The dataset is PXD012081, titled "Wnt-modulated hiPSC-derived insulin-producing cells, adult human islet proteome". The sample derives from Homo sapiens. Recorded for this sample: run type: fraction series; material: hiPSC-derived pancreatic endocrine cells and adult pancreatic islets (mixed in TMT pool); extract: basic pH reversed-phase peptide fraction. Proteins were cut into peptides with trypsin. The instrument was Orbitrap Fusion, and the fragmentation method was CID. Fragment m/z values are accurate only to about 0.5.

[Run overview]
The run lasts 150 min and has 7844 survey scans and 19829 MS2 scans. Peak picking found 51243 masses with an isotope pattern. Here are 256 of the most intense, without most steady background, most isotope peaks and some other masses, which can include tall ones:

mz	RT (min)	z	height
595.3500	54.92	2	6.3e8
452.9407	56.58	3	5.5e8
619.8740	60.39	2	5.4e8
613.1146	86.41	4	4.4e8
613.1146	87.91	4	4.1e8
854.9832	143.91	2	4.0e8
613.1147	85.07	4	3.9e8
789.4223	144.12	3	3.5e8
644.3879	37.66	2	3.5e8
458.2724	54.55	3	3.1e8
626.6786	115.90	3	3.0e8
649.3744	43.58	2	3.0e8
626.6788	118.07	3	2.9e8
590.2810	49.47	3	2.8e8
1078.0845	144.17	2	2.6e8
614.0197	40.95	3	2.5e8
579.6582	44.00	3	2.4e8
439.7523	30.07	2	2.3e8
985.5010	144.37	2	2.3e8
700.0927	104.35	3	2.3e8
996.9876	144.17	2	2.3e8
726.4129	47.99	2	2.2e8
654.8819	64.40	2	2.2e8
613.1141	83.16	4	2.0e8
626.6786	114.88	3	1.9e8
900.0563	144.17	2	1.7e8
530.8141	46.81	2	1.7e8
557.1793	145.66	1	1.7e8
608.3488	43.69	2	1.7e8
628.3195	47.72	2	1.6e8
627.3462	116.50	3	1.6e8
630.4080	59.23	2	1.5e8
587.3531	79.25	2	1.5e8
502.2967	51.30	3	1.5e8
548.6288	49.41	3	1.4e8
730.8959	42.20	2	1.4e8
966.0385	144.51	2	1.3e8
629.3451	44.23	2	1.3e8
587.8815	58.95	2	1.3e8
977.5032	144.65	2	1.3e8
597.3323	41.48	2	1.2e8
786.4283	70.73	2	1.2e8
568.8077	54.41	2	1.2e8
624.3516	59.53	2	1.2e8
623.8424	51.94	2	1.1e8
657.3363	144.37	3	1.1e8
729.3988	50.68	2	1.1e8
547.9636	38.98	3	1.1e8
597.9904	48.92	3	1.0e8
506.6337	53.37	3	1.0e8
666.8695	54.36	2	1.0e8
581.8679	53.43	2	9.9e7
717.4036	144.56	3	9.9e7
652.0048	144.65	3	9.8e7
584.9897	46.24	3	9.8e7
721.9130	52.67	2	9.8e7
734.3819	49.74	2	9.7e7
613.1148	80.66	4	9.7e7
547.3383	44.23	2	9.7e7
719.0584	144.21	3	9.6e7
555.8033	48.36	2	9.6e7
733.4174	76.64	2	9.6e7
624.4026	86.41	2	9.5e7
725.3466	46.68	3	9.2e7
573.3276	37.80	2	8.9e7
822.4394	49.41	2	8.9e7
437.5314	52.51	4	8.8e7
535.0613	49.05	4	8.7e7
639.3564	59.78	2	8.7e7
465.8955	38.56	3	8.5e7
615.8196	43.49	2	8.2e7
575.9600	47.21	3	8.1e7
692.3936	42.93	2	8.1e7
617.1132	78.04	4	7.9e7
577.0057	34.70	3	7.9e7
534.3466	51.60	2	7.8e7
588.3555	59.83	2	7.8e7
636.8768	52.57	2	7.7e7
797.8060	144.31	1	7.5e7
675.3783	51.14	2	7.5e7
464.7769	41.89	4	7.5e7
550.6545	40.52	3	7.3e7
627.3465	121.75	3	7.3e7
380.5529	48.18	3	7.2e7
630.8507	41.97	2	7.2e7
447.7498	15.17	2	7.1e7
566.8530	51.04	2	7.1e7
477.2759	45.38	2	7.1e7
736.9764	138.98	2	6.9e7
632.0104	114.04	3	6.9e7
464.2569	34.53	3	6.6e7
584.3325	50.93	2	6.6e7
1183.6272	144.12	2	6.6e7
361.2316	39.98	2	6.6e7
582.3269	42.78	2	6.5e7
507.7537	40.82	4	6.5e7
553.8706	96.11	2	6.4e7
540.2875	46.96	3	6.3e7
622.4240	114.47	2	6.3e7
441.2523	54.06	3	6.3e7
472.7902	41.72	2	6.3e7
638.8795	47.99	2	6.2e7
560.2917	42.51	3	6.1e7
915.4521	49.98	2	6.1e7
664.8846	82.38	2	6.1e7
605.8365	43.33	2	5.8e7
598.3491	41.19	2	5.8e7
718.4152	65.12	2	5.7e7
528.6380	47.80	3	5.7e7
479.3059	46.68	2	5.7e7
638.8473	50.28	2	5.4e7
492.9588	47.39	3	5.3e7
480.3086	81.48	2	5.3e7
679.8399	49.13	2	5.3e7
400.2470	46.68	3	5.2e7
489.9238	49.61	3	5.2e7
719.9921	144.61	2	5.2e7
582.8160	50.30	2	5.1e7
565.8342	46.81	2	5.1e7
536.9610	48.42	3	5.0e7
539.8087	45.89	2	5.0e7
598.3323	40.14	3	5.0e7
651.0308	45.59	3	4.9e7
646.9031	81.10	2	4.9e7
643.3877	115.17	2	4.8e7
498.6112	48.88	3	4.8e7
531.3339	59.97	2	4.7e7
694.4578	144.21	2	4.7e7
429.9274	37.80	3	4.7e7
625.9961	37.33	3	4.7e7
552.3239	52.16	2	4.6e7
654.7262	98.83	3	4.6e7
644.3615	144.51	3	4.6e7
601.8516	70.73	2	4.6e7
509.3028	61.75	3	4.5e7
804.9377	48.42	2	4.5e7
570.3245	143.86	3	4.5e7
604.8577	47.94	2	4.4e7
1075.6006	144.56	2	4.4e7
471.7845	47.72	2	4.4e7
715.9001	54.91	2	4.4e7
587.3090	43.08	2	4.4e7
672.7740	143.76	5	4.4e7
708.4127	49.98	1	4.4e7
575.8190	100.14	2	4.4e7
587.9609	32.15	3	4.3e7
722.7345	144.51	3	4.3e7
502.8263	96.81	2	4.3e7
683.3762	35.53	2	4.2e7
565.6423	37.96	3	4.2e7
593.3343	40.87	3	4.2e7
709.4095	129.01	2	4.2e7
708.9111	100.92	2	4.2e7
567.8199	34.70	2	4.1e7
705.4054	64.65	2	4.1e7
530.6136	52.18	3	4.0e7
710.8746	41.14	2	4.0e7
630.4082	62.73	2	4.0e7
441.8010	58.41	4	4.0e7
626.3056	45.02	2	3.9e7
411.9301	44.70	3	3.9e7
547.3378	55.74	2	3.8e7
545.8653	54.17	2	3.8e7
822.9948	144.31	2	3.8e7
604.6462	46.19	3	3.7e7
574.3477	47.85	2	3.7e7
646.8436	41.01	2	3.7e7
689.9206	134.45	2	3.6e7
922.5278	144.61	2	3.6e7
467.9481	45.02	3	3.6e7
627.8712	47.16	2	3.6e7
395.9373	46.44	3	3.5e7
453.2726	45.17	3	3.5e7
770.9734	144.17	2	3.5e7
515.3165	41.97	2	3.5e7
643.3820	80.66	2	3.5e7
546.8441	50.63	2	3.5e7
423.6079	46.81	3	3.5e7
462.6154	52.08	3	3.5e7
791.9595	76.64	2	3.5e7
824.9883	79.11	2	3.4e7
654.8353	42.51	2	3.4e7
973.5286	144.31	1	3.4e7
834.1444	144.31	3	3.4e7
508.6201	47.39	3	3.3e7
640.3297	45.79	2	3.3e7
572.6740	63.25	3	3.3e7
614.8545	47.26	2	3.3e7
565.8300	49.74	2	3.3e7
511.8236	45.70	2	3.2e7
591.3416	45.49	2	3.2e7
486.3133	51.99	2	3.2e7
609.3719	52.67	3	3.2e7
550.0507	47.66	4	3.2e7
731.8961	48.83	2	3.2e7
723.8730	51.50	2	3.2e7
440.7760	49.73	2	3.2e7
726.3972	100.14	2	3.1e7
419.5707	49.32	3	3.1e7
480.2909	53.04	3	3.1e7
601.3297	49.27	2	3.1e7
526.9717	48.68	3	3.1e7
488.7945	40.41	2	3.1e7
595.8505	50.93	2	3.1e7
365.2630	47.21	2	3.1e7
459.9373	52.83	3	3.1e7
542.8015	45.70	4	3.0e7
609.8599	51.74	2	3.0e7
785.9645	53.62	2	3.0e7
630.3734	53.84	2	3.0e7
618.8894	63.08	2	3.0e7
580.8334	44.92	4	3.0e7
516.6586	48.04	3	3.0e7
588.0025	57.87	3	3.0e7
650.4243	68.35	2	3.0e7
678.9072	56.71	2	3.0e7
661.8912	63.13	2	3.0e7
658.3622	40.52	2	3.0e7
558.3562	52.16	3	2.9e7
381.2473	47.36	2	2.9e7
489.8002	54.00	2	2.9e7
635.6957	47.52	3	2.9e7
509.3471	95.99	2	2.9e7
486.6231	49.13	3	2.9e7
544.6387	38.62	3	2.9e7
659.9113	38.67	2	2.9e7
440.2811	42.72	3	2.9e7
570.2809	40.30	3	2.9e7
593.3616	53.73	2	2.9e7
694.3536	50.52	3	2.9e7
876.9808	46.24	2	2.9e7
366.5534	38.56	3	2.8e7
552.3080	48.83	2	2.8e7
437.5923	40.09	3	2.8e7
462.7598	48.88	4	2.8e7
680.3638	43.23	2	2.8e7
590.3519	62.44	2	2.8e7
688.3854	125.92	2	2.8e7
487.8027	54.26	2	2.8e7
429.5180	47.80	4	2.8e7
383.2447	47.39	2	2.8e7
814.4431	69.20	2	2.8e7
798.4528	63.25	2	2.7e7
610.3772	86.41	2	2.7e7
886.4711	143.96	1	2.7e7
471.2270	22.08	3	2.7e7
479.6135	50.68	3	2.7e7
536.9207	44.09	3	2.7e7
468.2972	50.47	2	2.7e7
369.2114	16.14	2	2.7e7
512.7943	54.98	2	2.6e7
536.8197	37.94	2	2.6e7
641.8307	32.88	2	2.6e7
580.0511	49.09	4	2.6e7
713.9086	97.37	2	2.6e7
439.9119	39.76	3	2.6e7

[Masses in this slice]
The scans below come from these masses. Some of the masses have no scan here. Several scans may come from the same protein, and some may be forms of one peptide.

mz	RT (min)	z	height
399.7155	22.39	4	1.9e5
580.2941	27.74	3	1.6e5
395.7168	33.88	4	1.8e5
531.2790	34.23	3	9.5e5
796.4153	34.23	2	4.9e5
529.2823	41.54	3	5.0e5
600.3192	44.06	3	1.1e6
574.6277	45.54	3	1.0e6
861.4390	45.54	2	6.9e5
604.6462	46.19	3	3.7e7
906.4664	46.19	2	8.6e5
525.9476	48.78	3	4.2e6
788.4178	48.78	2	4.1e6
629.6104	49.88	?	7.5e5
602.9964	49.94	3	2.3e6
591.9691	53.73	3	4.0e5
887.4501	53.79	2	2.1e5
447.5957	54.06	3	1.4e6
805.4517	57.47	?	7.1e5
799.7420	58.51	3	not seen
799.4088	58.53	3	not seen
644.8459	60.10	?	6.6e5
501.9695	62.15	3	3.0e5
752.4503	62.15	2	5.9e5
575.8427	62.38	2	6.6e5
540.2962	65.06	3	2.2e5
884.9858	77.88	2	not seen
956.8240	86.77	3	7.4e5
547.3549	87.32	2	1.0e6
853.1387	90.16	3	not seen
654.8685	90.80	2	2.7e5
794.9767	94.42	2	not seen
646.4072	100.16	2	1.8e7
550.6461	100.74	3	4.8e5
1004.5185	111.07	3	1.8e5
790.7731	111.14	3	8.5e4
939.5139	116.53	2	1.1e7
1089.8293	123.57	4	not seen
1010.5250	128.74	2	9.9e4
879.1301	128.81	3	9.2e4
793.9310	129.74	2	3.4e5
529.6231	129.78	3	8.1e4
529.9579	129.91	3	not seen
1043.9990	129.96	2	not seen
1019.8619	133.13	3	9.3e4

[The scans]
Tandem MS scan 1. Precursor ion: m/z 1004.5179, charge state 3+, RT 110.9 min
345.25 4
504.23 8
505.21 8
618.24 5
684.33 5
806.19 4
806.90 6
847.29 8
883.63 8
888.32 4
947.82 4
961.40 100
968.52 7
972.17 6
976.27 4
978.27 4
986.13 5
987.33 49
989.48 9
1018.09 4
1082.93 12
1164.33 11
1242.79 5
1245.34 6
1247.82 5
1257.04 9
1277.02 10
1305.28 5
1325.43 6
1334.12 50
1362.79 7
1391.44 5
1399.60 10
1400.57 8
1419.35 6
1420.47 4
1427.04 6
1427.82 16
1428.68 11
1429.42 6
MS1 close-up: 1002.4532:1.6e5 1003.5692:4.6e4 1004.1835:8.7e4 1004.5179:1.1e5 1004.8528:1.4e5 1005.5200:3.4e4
Annotated peaks: none
Candidates: no reliable match

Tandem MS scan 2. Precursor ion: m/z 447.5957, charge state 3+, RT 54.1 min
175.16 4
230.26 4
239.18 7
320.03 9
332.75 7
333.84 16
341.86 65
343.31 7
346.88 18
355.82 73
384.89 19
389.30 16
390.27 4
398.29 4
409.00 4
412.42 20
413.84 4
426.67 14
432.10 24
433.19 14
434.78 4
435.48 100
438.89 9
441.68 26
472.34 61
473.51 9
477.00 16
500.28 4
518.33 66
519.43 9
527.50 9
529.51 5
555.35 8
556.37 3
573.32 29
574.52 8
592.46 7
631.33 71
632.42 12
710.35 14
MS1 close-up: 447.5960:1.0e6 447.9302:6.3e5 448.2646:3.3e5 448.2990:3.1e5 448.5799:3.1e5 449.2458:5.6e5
Annotated peaks:
  175.16 y1
  333.84 y8 3+
  343.31 b1
  346.88 b4-H2O 2+
  355.82 b4 2+
  384.89 y6 2+
  389.30 y3
  390.27 y3 13C
  412.42 b5 2+
  435.48 y7 2+
  441.68 precursor-H2O 3+
  472.34 b2
  473.51 b2 13C
  477.00 b6 2+
  518.33 y4
  519.43 y4 13C
  527.50 b7 2+
  555.35 b3-H2O
  556.37 b3-H2O 13C
  573.32 b3
  574.52 b3 13C
  631.33 y5
  632.42 y5 13C
  710.35 b4
Candidates:
#1 (+229.16)-LETHLETIR	confident, 99%

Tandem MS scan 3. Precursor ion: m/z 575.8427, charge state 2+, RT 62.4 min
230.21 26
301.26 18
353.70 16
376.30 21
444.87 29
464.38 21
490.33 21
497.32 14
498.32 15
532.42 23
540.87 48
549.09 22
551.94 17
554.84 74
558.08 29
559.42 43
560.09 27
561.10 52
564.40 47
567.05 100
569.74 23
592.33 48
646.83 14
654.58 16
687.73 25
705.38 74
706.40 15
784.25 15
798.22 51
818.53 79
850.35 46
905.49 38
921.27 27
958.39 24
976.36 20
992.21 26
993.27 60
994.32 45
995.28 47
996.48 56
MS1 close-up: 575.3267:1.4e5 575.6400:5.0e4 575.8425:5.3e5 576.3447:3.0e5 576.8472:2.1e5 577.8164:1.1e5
Annotated peaks:
  301.26 b1
  464.38 b2
  559.42 y5
  564.40 a3
  567.05 precursor-H2O 2+
  592.33 b3
  705.38 b4
  706.40 b4 13C
  818.53 b5
  850.35 y7
  905.49 b6
Candidates:
#1 (+229.16)-AYQLLSAR	confident, 99%

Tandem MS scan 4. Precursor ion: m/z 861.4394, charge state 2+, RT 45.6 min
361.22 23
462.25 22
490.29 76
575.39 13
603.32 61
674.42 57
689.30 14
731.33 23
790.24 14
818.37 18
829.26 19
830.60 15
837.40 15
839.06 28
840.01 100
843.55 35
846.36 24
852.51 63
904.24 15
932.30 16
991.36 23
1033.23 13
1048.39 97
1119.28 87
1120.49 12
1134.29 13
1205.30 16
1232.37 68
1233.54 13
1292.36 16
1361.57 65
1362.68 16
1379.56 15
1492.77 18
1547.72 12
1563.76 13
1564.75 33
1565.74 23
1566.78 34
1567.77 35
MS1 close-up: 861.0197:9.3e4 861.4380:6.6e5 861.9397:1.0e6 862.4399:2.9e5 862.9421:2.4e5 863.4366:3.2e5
Annotated peaks:
  361.22 b1
  462.25 a2
  490.29 b2
  575.39 a3
  603.32 b3
  674.42 b4
  689.30 y7
  731.33 b5
  790.24 y8
  818.37 b6
  852.51 precursor-H2O 2+
  904.24 y9
  932.30 b7
  991.36 y10
  1033.23 b8
  1048.39 y11
  1119.28 y12
  1134.29 b9
  1205.30 b10
  1232.37 y13
  1233.54 y13 13C
  1292.36 b11
  1361.57 y14
  1362.68 y14 13C
  1379.56 b12
  1547.72 b14
Candidates:
#1 (+229.16)-MELAGSNTTASSPAR	confident, 99%

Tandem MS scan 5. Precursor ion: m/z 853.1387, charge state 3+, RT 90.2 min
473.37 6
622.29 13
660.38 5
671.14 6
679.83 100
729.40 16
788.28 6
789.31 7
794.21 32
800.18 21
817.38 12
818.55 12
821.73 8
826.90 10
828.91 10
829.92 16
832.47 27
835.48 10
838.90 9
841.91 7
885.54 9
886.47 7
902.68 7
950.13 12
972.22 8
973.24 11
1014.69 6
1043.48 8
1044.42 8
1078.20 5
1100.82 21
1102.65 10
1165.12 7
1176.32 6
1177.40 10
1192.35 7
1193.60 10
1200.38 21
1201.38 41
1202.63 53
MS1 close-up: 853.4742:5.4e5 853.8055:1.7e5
Annotated peaks:
  622.29 b7 2+
  660.38 y5
  679.83 b8 2+
  729.40 b9 2+
  788.28 y6
  828.91 b11 2+
  885.54 b12 2+
  1043.48 y16 2+
  1192.35 b17 2+
Candidates:
#1 (+229.16)-ELGLK(+229.16)NEDVEALQQQQTR	confident, 99%

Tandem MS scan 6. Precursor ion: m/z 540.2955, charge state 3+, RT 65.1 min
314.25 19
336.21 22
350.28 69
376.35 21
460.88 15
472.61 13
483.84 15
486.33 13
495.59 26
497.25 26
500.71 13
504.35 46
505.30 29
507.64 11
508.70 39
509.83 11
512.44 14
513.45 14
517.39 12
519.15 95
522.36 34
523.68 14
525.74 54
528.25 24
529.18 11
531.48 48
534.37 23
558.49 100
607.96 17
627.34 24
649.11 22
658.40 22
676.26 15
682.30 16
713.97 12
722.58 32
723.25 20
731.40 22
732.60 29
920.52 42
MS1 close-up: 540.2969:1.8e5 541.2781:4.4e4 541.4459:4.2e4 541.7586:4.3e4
Annotated peaks:
  350.28 b4 2+
  460.88 y8 2+
  472.61 b6 2+
  486.33 y4-H2O
  500.71 b7 2+
  504.35 y4
  525.74 y9 2+
  534.37 precursor-H2O 3+
  558.49 b8 2+
  607.96 b9 2+
  658.40 b10 2+
  676.26 y6
  713.97 b11-H2O 2+
  723.25 b11 2+
  920.52 y8
Candidates:
#1 (+229.16)-ARLEPFGDVTER	confident, 99%

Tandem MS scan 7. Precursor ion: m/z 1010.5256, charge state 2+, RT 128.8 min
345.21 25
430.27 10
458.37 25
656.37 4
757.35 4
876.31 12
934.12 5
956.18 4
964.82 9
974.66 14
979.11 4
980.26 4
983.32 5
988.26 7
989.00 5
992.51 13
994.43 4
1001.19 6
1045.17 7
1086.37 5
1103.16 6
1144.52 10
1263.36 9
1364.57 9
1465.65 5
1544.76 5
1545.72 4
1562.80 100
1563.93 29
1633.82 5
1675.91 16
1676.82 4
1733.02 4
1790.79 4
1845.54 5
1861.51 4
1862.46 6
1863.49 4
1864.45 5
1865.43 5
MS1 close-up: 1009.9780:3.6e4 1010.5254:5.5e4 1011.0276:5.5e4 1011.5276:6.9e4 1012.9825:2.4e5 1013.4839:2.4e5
Annotated peaks:
  345.21 b1
  430.27 a2
  458.37 b2
  656.37 b4
  757.35 b5
  876.31 y7
  1086.37 y9-NH3
  1144.52 b8
  1263.36 y10
  1364.57 y11
  1465.65 y12
  1544.76 y13-H2O
  1562.80 y13
  1563.93 y13 13C
  1633.82 b12
  1675.91 y14
  1676.82 y14 13C
  1733.02 b13
Candidates:
#1 (+229.16)-DIPTTC(+57.02)QVSC(+57.02)LEVLR	confident, 99%

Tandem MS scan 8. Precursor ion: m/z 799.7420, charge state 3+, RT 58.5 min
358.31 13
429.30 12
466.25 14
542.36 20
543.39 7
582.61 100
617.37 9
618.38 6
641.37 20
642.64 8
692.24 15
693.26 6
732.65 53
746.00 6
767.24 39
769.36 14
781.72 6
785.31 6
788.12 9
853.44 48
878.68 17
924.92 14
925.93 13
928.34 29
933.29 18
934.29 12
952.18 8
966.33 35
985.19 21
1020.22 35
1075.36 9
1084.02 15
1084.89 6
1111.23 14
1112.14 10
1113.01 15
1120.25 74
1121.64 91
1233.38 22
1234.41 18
Annotated peaks:
  358.31 b1
  429.30 b2
  466.25 y3
  542.36 b3
  543.39 b3 13C
  582.61 y7 2+
  617.37 b9 2+
  641.37 b4
  692.24 y5
  693.26 y5 13C
  732.65 y10 2+
  853.44 b11 2+
  878.68 y12 2+
  928.34 y13 2+
  933.29 b6
  934.29 b6 13C
  966.33 b13 2+
  1020.22 y15 2+
  1233.38 b9
  1234.41 b9 13C
Candidates:
#1 (+229.16)-QAIVYEGQDK(+229.16)NPEMC(+57.02)R picked at isotope +1	likely, 80%
#2 (+229.16)-QAIVYEGQDK(+229.16)N(+0.98)PEMC(+57.02)R	unlikely, 20%

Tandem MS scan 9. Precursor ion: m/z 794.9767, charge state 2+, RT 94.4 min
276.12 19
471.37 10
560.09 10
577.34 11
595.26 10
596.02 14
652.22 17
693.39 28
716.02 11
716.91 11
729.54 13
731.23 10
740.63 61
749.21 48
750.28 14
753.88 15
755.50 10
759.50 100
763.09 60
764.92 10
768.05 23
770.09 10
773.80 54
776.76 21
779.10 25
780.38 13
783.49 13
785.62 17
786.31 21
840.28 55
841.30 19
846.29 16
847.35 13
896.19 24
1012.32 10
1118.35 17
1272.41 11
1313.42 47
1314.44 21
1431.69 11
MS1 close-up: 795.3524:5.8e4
Annotated peaks:
  471.37 b2
  560.09 y8 2+
  786.31 precursor-H2O 2+
Candidates:
#1 (+229.16)-IQPSFQSPVK(+229.16)	possible, 40%

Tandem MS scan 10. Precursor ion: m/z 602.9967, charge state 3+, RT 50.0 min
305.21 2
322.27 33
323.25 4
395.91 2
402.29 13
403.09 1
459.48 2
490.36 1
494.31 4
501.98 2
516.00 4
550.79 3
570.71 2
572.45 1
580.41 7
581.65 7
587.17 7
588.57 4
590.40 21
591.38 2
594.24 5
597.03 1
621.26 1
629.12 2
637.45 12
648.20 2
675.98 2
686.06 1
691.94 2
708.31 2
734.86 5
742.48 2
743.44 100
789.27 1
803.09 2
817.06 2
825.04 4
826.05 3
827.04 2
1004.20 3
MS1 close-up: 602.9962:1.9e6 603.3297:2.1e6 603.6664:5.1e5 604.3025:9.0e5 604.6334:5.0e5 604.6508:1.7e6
Annotated peaks:
  305.21 y2-NH3
  322.27 y2
  402.29 b3 2+
  516.00 b5 2+
  580.41 b6 2+
  637.45 b7 2+
  743.44 b9 2+
  817.06 b10 2+
Candidates:
#1 (+229.16)-TK(+229.16)DNLENPDFR	confident, 99%

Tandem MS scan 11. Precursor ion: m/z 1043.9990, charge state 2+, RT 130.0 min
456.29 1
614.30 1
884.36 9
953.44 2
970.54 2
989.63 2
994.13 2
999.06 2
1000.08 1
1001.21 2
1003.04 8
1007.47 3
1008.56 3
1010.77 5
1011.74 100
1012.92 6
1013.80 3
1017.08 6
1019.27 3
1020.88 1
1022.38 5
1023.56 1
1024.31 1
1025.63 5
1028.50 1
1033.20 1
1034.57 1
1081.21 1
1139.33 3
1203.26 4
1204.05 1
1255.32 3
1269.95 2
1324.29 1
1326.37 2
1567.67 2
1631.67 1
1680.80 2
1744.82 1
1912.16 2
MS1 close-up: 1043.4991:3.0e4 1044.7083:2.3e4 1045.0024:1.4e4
Annotated peaks:
  884.36 y6
  999.06 y7
  1000.08 y7 13C
  1203.26 b11
  1255.32 y11
Candidates:
#1 (+229.16)-LLGTM(+15.99)AGGAADC(+57.02)SFWER	probable, 90%

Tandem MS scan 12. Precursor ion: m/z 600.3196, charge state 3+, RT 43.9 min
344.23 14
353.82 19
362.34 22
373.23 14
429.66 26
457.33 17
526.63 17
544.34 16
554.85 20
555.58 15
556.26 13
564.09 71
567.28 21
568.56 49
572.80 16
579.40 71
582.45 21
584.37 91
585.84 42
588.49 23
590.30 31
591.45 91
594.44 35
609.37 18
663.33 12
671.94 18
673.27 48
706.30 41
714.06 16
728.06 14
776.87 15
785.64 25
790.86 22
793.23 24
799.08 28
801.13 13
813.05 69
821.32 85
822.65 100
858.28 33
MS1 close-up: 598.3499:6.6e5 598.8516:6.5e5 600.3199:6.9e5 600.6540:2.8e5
Annotated peaks:
  344.23 b1
  362.34 y6 2+
  373.23 y3
  457.33 b2
  544.34 b3
  564.09 y10 2+
  594.44 precursor-H2O 3+
  609.37 y5-NH3
  671.94 y12 2+
  673.27 b4
  714.06 b11 2+
  813.05 b13 2+
  858.28 b6
Candidates:
#1 (+229.16)-NLSEQGMSPPRPTR	confident, 99%

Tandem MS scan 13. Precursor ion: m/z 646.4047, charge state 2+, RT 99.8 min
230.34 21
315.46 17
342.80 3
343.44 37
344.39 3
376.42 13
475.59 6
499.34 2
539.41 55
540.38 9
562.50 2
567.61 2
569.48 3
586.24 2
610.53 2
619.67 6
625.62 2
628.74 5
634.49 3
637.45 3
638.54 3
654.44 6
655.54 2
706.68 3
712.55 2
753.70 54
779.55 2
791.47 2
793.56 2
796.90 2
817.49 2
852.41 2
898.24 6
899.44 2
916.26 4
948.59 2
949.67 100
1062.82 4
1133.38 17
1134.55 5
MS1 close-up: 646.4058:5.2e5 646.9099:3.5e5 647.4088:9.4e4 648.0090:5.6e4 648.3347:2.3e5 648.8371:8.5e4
Annotated peaks:
  315.46 a1
  343.44 b1
  376.42 y1
  475.59 y6 2+
  539.41 y2 or b3
  654.44 y3
  655.54 y3 13C
  753.70 y4 or b5
  852.41 y5
  949.67 y6
Candidates:
#1 (+229.16)-LPVVDYK(+229.16)	confident, 99%

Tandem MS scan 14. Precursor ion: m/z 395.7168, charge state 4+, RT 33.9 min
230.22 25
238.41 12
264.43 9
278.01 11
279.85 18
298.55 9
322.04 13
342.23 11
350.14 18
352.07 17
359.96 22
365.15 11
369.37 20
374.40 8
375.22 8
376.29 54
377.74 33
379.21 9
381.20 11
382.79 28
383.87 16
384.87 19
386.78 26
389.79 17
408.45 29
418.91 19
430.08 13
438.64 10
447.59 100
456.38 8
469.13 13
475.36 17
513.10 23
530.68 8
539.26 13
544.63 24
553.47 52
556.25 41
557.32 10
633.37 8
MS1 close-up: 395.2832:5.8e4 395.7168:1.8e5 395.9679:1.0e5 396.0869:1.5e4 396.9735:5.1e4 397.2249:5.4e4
Annotated peaks:
  350.14 y4 2+
  376.29 y1
  418.91 y5 2+
  447.59 y6 2+
  475.36 y2
  513.10 y7 2+
  553.47 b7 2+
  556.25 b2
  557.32 b2 13C
Candidates:
#1 (+229.16)-YYMGHSHVK(+229.16)	confident, 99%

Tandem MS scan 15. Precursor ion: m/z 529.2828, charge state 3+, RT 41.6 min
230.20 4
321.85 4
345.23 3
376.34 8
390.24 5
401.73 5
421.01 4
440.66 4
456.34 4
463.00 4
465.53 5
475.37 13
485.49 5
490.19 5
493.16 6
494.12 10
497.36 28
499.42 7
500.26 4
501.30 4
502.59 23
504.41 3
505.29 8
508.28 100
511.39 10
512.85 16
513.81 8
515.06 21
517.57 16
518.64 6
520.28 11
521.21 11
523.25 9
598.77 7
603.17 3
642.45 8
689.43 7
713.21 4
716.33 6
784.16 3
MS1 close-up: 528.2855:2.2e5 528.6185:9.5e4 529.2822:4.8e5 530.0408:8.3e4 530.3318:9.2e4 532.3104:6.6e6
Annotated peaks:
  321.85 y6 2+
  390.24 y4
  490.19 b2
  505.29 y5
  642.45 y6
  689.43 b4
Candidates:
#1 (+229.16)-M(+15.99)LQALAAHDAGSR	probable, 90%

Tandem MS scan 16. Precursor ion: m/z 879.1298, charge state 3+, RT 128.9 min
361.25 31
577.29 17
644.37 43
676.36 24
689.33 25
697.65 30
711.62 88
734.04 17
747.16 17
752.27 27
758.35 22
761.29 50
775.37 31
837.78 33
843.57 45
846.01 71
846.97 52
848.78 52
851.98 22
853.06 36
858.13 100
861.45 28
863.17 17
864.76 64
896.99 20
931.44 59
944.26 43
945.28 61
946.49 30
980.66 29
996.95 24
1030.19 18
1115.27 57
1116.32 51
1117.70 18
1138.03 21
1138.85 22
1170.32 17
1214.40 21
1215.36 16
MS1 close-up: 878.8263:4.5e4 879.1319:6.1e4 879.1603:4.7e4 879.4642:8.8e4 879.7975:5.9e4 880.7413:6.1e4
Annotated peaks:
  361.25 y3
  577.29 y5
  644.37 b4
  676.36 y6 or y12 2+
  711.62 b10 2+
  752.27 b11-NH3 2+ or b11-H2O 2+
  758.35 b5
  761.29 b11 2+
  775.37 y7
  846.01 b12 2+
  931.44 b14 2+
  944.26 b6
  945.28 y9
  980.66 b15 2+
  996.95 y17 2+
  1030.19 b16 2+
  1115.27 y10
  1116.32 y10 13C
  1138.03 b18 2+
  1170.32 b8
  1214.40 y11
  1215.36 y11 13C
Candidates:
#1 (+229.16)-SIVDNWPENHVK(+42.01)AVVVTDGER	probable, 90%

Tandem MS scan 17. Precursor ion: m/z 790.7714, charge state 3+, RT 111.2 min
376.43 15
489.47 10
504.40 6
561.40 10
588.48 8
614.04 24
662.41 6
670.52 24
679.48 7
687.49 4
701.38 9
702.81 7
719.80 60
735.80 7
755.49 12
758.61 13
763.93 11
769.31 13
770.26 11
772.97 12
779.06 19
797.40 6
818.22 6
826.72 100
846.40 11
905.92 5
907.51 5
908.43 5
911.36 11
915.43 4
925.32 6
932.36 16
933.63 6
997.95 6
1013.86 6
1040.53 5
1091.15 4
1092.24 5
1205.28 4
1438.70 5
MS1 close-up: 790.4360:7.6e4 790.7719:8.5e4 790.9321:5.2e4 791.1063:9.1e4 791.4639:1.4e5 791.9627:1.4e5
Annotated peaks:
  376.43 y1
  504.40 y2
  561.40 y3
  614.04 b12 2+
  662.41 y4
  670.52 b13 2+
  701.38 y5-H2O
  719.80 b14 2+
  755.49 b7
  826.72 b16 2+
  846.40 b17-H2O 2+ or b17-NH3 2+
  911.36 b9
  915.43 y7-NH3
  925.32 b19-H2O 2+
  932.36 y7
  1040.53 b10
  1438.70 b14
Candidates:
#1 (+229.16)-GAGGSPVGVEEGLVNVGTGQK(+229.16)	confident, 99%

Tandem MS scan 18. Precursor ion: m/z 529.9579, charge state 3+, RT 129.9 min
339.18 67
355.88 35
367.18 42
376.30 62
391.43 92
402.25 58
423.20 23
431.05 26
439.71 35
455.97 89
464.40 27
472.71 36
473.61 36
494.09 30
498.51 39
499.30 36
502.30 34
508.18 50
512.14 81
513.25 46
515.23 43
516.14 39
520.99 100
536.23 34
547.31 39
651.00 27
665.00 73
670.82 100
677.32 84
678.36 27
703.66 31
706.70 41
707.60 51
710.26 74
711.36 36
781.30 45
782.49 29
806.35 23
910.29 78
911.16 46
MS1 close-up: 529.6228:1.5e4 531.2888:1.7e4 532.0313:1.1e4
Annotated peaks:
  339.18 y5 2+
  391.43 b5 2+
  402.25 y3
  439.71 y7 2+
  455.97 b6 2+
  520.99 y8 2+
  547.31 b3
  677.32 y5
  678.36 y5 13C
  706.70 b10 2+
  710.26 b4
  711.36 b4 13C
  781.30 b5
  782.49 b5 13C
  806.35 y6
  910.29 b6
  911.16 b6 13C
Candidates:
#1 (+229.16)-AVFYAEFQNIR picked at isotope +1	confident, 99%

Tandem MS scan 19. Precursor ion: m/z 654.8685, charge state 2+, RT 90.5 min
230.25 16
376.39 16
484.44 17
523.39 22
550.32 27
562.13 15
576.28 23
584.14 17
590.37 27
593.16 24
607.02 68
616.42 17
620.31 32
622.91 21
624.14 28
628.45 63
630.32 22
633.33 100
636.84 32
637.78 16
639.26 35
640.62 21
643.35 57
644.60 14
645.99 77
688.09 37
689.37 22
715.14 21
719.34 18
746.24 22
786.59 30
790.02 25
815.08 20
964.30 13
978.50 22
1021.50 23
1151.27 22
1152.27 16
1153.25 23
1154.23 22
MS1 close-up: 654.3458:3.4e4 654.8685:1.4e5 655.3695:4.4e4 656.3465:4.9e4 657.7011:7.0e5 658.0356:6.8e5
Annotated peaks:
  590.37 b3
  620.31 y6
  645.99 precursor-H2O 2+
  689.37 b4
  719.34 y7
  746.24 b5
  978.50 y9
  1021.50 b8
Candidates:
#1 (+229.16)-TC(+57.02)VVGFAGLR	confident, 99%

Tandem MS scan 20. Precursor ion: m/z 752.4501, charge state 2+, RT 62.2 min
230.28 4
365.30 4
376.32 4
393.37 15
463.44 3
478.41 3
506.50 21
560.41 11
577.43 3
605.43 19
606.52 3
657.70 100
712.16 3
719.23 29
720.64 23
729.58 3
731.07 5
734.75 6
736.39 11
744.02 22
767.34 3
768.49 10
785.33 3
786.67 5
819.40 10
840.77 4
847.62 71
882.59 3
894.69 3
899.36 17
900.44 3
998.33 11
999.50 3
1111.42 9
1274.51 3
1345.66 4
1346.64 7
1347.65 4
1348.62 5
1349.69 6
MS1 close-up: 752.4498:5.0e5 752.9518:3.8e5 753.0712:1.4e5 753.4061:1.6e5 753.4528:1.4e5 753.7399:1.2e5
Annotated peaks:
  365.30 a1
  376.32 y1
  393.37 b1
  463.44 y2
  478.41 a2
  506.50 b2
  560.41 y3
  577.43 a3
  605.43 b3
  606.52 b3 13C
  657.70 y4
  719.23 b4
  768.49 y5-NH3
  785.33 y5
  819.40 a5
  847.62 b5
  882.59 y6-NH3
  899.36 y6
  900.44 y6 13C
  998.33 y7
  999.50 y7 13C
  1111.42 y8 or b8-NH3
Candidates:
#1 (+229.16)-YLVNQPPSK(+229.16)	confident, 99%

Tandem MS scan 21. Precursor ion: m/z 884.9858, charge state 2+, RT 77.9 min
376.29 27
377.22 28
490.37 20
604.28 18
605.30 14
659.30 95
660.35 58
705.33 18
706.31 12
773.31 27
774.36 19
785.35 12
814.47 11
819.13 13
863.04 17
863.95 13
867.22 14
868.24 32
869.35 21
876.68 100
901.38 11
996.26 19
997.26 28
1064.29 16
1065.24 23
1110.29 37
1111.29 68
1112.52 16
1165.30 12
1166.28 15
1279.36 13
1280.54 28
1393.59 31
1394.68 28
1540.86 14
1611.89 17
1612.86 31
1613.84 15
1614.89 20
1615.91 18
Annotated peaks:
  376.29 y1
  377.22 b1
  490.37 b2
  604.28 b3
  659.30 y4
  705.33 b4
  773.31 y5
  868.24 b5
  869.35 b5 13C
  901.38 y6
  996.26 b6
  1064.29 y7
  1110.29 b7
  1165.30 y8
  1279.36 y9
  1393.59 b10
  1394.68 b10 13C
Candidates:
#1 (+229.16)-FLNTYQNPGEK(+229.16)	confident, 99%

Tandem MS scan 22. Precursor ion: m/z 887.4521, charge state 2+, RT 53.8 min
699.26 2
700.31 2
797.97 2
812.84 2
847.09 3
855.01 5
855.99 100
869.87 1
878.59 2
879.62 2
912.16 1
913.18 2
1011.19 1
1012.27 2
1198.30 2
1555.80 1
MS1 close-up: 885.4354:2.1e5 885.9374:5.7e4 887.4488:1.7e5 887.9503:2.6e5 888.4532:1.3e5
Annotated peaks: none
Candidates:
#1 (+229.16)-AM(+15.99)EGEVNVC(+57.02)YK(+229.16)	probable, 90%

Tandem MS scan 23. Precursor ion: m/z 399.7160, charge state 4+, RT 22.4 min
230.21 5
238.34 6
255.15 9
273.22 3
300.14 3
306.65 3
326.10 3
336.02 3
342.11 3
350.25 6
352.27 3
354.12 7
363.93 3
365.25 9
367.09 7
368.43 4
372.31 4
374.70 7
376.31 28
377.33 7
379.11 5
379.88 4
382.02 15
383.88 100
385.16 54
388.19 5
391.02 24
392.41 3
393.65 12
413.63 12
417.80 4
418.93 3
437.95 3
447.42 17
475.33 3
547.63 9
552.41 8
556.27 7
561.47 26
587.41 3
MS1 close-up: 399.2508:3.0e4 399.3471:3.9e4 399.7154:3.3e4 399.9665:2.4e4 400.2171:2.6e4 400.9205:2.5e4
Relative to scan 14, this peptide measures about 16.00 Da heavier. The peaks in common include scan 14's b2, y1, y2 and y6 2+. Shifted by that mass, divided by the ion's charge: scan 14's b7 2+ to 561.47.
Annotated peaks:
  365.25 a1
  376.31 y1
  377.33 y1 13C
  447.42 y6 2+
  475.33 y2
  556.27 b2
  561.47 b7 2+
Candidates:
#1 (+229.16)-YYM(+15.99)GHSHVK(+229.16)	confident, 99%

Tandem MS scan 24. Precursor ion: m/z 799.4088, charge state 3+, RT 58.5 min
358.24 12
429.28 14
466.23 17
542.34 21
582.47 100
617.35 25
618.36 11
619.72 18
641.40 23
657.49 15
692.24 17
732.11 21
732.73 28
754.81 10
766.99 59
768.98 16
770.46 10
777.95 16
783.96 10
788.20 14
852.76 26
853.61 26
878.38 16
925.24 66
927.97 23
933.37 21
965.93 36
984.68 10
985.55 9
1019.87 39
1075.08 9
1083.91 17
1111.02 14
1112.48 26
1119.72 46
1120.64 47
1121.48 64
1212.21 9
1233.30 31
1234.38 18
Annotated peaks:
  358.24 b1
  429.28 b2
  466.23 y3
  542.34 b3
  582.47 y7 2+
  617.35 b9 2+
  641.40 b4
  692.24 y5
  732.73 y10 2+
  878.38 y12 2+
  927.97 y13 2+
  933.37 b6
  965.93 b13 2+
  984.68 y14 2+
  1019.87 y15 2+
Candidates:
#1 (+229.16)-QAIVYEGQDK(+229.16)NPEMC(+57.02)R	confident, 99%

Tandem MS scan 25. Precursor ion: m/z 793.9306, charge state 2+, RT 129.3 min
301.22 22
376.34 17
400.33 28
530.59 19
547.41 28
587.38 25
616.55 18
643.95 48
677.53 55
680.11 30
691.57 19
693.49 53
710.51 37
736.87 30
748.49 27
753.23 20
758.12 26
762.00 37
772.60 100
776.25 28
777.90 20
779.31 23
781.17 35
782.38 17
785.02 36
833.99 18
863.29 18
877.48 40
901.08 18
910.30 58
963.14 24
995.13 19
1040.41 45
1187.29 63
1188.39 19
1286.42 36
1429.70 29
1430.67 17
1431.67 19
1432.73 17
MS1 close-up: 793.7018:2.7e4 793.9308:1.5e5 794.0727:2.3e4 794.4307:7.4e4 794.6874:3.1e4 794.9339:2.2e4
Annotated peaks:
  301.22 b1
  400.33 b2
  547.41 b3
  643.95 y10 2+
  677.53 y5
  710.51 b4
  785.02 precursor-H2O 2+
  877.48 y7
  910.30 b6
  1040.41 y8
  1187.29 y9
  1188.39 y9 13C
  1286.42 y10
Candidates:
#1 (+229.16)-AVFYAEFQNIR	confident, 99%

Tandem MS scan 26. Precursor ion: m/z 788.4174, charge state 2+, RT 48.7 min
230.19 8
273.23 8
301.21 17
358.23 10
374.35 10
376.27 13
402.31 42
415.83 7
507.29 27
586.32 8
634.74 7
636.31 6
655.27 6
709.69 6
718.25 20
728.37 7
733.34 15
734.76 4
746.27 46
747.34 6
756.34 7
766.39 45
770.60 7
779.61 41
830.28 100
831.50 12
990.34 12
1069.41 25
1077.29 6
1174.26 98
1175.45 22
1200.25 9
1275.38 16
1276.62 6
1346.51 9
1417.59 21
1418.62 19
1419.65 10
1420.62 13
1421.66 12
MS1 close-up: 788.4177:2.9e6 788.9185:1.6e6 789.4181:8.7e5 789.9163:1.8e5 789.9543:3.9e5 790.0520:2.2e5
Annotated peaks:
  273.23 a1
  301.21 b1
  358.23 y1-H2O
  374.35 a2
  376.27 y1
  402.31 b2
  415.83 y5 2+
  507.29 y2
  586.32 b4
  636.31 y3
  718.25 a5
  728.37 b5-H2O
  733.34 y4
  746.27 b5
  747.34 b5 13C
  779.61 precursor-H2O 2+
  830.28 y5
  990.34 y6
  1069.41 b8
  1077.29 y7
  1174.26 y8
  1175.45 y8 13C
  1200.25 b9
  1275.38 y9
Candidates:
#1 (+229.16)-ATPSC(+57.02)PPEMK(+229.16)	confident, 99%

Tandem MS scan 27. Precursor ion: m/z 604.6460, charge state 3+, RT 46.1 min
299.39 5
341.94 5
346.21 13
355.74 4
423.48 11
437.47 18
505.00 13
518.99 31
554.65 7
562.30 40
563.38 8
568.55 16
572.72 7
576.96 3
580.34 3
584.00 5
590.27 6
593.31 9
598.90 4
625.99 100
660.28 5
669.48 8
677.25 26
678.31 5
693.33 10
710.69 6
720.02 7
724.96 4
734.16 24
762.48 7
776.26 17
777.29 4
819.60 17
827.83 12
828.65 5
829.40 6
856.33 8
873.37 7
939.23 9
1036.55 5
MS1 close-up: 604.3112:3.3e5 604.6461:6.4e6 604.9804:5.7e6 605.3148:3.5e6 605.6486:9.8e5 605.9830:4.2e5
Annotated peaks:
  299.39 b4 2+
  346.21 y3
  355.74 b5 2+
  437.47 b6 2+
  518.99 b7 2+
  562.30 y5
  563.38 y5 13C
  568.55 b8 2+
  580.34 b4-NH3
  625.99 b9 2+
  669.48 b10 2+
  677.25 y6
  678.31 y6 13C
  693.33 b5-NH3
  724.96 b11-H2O 2+
  734.16 b11 2+
  762.48 b12 2+
  776.26 y7
  777.29 y7 13C
  819.60 b13 2+
  873.37 b6
  939.23 y8
  1036.55 b7
Candidates:
#1 (+229.16)-RGPGLYYVDSEGNR	confident, 99%

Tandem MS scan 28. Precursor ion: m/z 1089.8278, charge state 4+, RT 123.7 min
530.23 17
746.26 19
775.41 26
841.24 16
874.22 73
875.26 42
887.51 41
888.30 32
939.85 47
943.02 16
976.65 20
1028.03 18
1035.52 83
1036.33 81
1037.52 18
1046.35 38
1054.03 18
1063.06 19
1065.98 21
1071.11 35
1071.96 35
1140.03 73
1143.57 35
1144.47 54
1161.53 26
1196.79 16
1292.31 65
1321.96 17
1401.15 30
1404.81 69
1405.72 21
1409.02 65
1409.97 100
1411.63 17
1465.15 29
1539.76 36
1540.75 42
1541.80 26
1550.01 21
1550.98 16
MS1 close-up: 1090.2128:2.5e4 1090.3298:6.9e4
Annotated peaks:
  530.23 b3
  746.26 b5
  775.41 y11 2+
  874.22 b6
  875.26 b6 13C
  887.51 y13 2+
  939.85 y23 3+
  1035.52 y16 2+
  1071.11 y17 2+
  1140.03 y18 2+
  1143.57 b19 2+
  1161.53 y29 3+
  1409.02 y23 2+
  1411.63 b11
  1539.76 b12
  1540.75 b12 13C
Candidates:
#1 (+229.16)-GQDSEQPQAQLQPEAQLHAPAQPQPQLQLQLQSHK(+229.16) picked at isotope +1	possible, 55%
#2 (+229.16)-GQDSEQPQAQLQPEAQLHAPAQ(+0.98)PQPQLQLQLQSHK(+229.16)	unlikely, 10%
#3 (+229.16)-GQDSEQPQAQLQ(+0.98)PEAQLHAPAQPQPQLQLQLQSHK(+229.16)	unlikely, 5%
#4 (+229.16)-GQDSEQPQAQLQPEAQ(+0.98)LHAPAQPQPQLQLQLQSHK(+229.16)	unlikely, 5%

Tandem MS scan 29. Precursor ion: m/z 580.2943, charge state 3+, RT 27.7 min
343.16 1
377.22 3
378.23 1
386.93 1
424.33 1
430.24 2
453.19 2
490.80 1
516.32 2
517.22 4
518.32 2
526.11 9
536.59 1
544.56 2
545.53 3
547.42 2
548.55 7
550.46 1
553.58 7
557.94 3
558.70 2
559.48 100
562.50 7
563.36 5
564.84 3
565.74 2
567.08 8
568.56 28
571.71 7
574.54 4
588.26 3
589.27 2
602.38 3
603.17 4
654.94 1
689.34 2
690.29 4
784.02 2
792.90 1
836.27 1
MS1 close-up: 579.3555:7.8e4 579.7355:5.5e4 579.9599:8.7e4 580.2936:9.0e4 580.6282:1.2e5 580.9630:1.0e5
Annotated peaks:
  377.22 b1
  517.22 y5
  588.26 y6
  690.29 b4
Candidates:
#1 (+229.16)-M(+15.99)ELAGSNTTASSPAR picked at isotope +1	probable, 90%

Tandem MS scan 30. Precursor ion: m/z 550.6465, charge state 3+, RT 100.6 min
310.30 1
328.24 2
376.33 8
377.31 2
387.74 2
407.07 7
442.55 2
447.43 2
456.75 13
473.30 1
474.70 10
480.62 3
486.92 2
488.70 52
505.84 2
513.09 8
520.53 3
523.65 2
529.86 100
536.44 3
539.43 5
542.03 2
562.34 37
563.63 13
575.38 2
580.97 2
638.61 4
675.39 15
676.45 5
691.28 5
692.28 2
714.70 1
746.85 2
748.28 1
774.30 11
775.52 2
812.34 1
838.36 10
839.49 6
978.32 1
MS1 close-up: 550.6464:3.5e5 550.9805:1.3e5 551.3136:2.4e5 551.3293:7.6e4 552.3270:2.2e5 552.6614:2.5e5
Annotated peaks:
  376.33 y1
  488.70 b6 2+
  529.86 y6 2+
  562.34 y2
  675.39 y3
  676.45 y3 13C
  691.28 b4
  692.28 b4 13C
  838.36 b5
  839.49 b5 13C
Candidates:
#1 (+229.16)-M(+15.99)NTVFHIWK(+229.16)	confident, 99%

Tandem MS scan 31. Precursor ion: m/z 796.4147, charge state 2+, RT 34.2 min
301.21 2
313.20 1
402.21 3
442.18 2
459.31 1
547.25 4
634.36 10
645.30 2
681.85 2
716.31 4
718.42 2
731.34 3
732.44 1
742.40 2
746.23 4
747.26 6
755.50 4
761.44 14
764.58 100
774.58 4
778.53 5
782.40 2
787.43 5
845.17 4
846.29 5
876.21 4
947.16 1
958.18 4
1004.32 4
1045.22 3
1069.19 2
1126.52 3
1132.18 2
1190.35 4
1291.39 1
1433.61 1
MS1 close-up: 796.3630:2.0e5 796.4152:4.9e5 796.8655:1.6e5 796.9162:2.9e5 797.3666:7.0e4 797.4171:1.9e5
Against scan 26, this peptide measures about 15.99 Da heavier. Recurring here: that scan's b2 and b5. Shifted by that mass: that scan's y5 to 846.29, y8 to 1190.35.
Annotated peaks:
  402.21 b2
  547.25 y7 2+
  634.36 y3-H2O
  731.34 y4-H2O
  732.44 y4-H2O 13C
  746.23 b5
  787.43 precursor-H2O 2+
  846.29 y5
  1190.35 y8
Candidates:
#1 (+229.16)-ATPSC(+57.02)PPEM(+15.99)K(+229.16)	probable, 90%

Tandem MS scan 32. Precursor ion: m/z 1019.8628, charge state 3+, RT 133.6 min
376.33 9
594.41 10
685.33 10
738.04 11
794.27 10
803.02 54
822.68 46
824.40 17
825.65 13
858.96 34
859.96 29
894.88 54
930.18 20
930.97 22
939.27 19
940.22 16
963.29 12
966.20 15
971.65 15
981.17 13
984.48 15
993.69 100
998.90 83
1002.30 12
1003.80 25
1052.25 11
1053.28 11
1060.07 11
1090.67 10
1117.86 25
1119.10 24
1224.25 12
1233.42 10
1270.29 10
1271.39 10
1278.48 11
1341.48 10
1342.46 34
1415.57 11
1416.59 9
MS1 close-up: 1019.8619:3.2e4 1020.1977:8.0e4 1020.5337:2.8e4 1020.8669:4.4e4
Annotated peaks:
  376.33 y1
  594.41 y3
  685.33 b5
  738.04 b13 2+
  822.68 b6
  824.40 y5
  858.96 b15 2+
  894.88 b16 2+
  930.18 b17 2+
  939.27 y6
  1060.07 b19 2+
  1117.86 b20 2+
  1341.48 y10 or b24 2+
Candidates:
#1 (+229.16)-ALEAAHGPGQANQEIAAM(+15.99)IDTEFAK(+229.16)	probable, 90%

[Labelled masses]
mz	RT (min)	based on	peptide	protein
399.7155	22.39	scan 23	(+229.16)-YYM(+15.99)GHSHVK(+229.16)	ARMC8
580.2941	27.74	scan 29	(+229.16)-M(+15.99)ELAGSNTTASSPAR picked at isotope +1	BAZ2A
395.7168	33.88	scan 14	(+229.16)-YYMGHSHVK(+229.16)	ARMC8
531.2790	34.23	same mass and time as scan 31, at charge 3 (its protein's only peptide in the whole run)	(+229.16)-ATPSC(+57.02)PPEM(+15.99)K(+229.16)	TMEM214 (rests on one peptide)
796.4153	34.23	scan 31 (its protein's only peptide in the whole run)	(+229.16)-ATPSC(+57.02)PPEM(+15.99)K(+229.16)	TMEM214 (rests on one peptide)
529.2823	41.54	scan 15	(+229.16)-M(+15.99)LQALAAHDAGSR	CUL9
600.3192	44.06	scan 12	(+229.16)-NLSEQGMSPPRPTR	CUL9
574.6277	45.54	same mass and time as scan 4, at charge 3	(+229.16)-MELAGSNTTASSPAR	BAZ2A
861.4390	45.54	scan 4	(+229.16)-MELAGSNTTASSPAR	BAZ2A
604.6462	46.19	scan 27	(+229.16)-RGPGLYYVDSEGNR	PSMB5
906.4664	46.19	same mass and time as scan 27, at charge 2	(+229.16)-RGPGLYYVDSEGNR	PSMB5
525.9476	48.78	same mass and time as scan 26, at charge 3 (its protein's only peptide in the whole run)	(+229.16)-ATPSC(+57.02)PPEMK(+229.16)	TMEM214 (rests on one peptide)
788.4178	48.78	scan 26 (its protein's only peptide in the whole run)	(+229.16)-ATPSC(+57.02)PPEMK(+229.16)	TMEM214 (rests on one peptide)
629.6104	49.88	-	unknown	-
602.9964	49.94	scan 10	(+229.16)-TK(+229.16)DNLENPDFR	PLCG2
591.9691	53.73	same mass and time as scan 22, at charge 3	(+229.16)-AM(+15.99)EGEVNVC(+57.02)YK(+229.16)	THOC5
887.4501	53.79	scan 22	(+229.16)-AM(+15.99)EGEVNVC(+57.02)YK(+229.16)	THOC5
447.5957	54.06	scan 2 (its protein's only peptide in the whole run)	(+229.16)-LETHLETIR	HAUS2 (rests on one peptide)
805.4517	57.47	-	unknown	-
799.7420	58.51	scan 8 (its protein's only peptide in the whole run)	(+229.16)-QAIVYEGQDK(+229.16)NPEMC(+57.02)R picked at isotope +1 (uncertain)	EBF1 (or a close relative) (rests on one peptide)
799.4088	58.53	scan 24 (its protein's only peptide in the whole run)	(+229.16)-QAIVYEGQDK(+229.16)NPEMC(+57.02)R	EBF1 (or a close relative) (rests on one peptide)
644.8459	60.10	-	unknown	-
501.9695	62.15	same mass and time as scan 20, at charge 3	(+229.16)-YLVNQPPSK(+229.16)	SLC27A3
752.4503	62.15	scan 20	(+229.16)-YLVNQPPSK(+229.16)	SLC27A3
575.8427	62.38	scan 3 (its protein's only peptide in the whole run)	(+229.16)-AYQLLSAR	SLC52A2 (rests on one peptide)
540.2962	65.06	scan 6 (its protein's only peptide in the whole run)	(+229.16)-ARLEPFGDVTER	GALNT12 (rests on one peptide)
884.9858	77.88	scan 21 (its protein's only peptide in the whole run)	(+229.16)-FLNTYQNPGEK(+229.16)	PNMA1 (rests on one peptide)
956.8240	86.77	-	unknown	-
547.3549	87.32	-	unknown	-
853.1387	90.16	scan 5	(+229.16)-ELGLK(+229.16)NEDVEALQQQQTR	RILPL1
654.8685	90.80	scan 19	(+229.16)-TC(+57.02)VVGFAGLR	TELO2
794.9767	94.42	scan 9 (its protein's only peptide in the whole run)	(+229.16)-IQPSFQSPVK(+229.16) (only a guess)	PXDC1, if the peptide is right (rests on one peptide)
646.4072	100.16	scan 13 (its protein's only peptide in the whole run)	(+229.16)-LPVVDYK(+229.16)	CELA3A (rests on one peptide)
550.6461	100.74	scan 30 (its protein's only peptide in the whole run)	(+229.16)-M(+15.99)NTVFHIWK(+229.16)	NIPSNAP3A (rests on one peptide)
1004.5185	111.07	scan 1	unknown	-
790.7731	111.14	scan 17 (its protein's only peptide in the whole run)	(+229.16)-GAGGSPVGVEEGLVNVGTGQK(+229.16)	RAI1 (rests on one peptide)
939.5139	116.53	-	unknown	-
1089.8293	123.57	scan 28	(+229.16)-GQDSEQPQAQLQPEAQLHAPAQPQPQLQLQLQSHK(+229.16) picked at isotope +1 (uncertain)	BAZ2A, if the peptide is right
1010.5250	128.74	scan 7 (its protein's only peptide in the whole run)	(+229.16)-DIPTTC(+57.02)QVSC(+57.02)LEVLR	RIC8B (rests on one peptide)
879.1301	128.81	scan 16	(+229.16)-SIVDNWPENHVK(+42.01)AVVVTDGER	ME2
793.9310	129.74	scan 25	(+229.16)-AVFYAEFQNIR	TMEM87A
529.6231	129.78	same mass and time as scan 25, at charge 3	(+229.16)-AVFYAEFQNIR	TMEM87A
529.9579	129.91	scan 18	(+229.16)-AVFYAEFQNIR picked at isotope +1	TMEM87A
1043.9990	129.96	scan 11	(+229.16)-LLGTM(+15.99)AGGAADC(+57.02)SFWER	PSMB5
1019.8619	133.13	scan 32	(+229.16)-ALEAAHGPGQANQEIAAM(+15.99)IDTEFAK(+229.16)	TAB1

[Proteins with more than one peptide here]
- Scans 11 and 27: 2 peptides of Proteasome subunit beta type-5 (PSMB5, P28074). These scans cover residues 100-116 and 166-179 of its 263 residues.
- Scans 12 and 15: 2 peptides of Cullin-9 (CUL9, Q8IWT3). These scans cover residues 189-201 and 322-335 of its 2517 residues.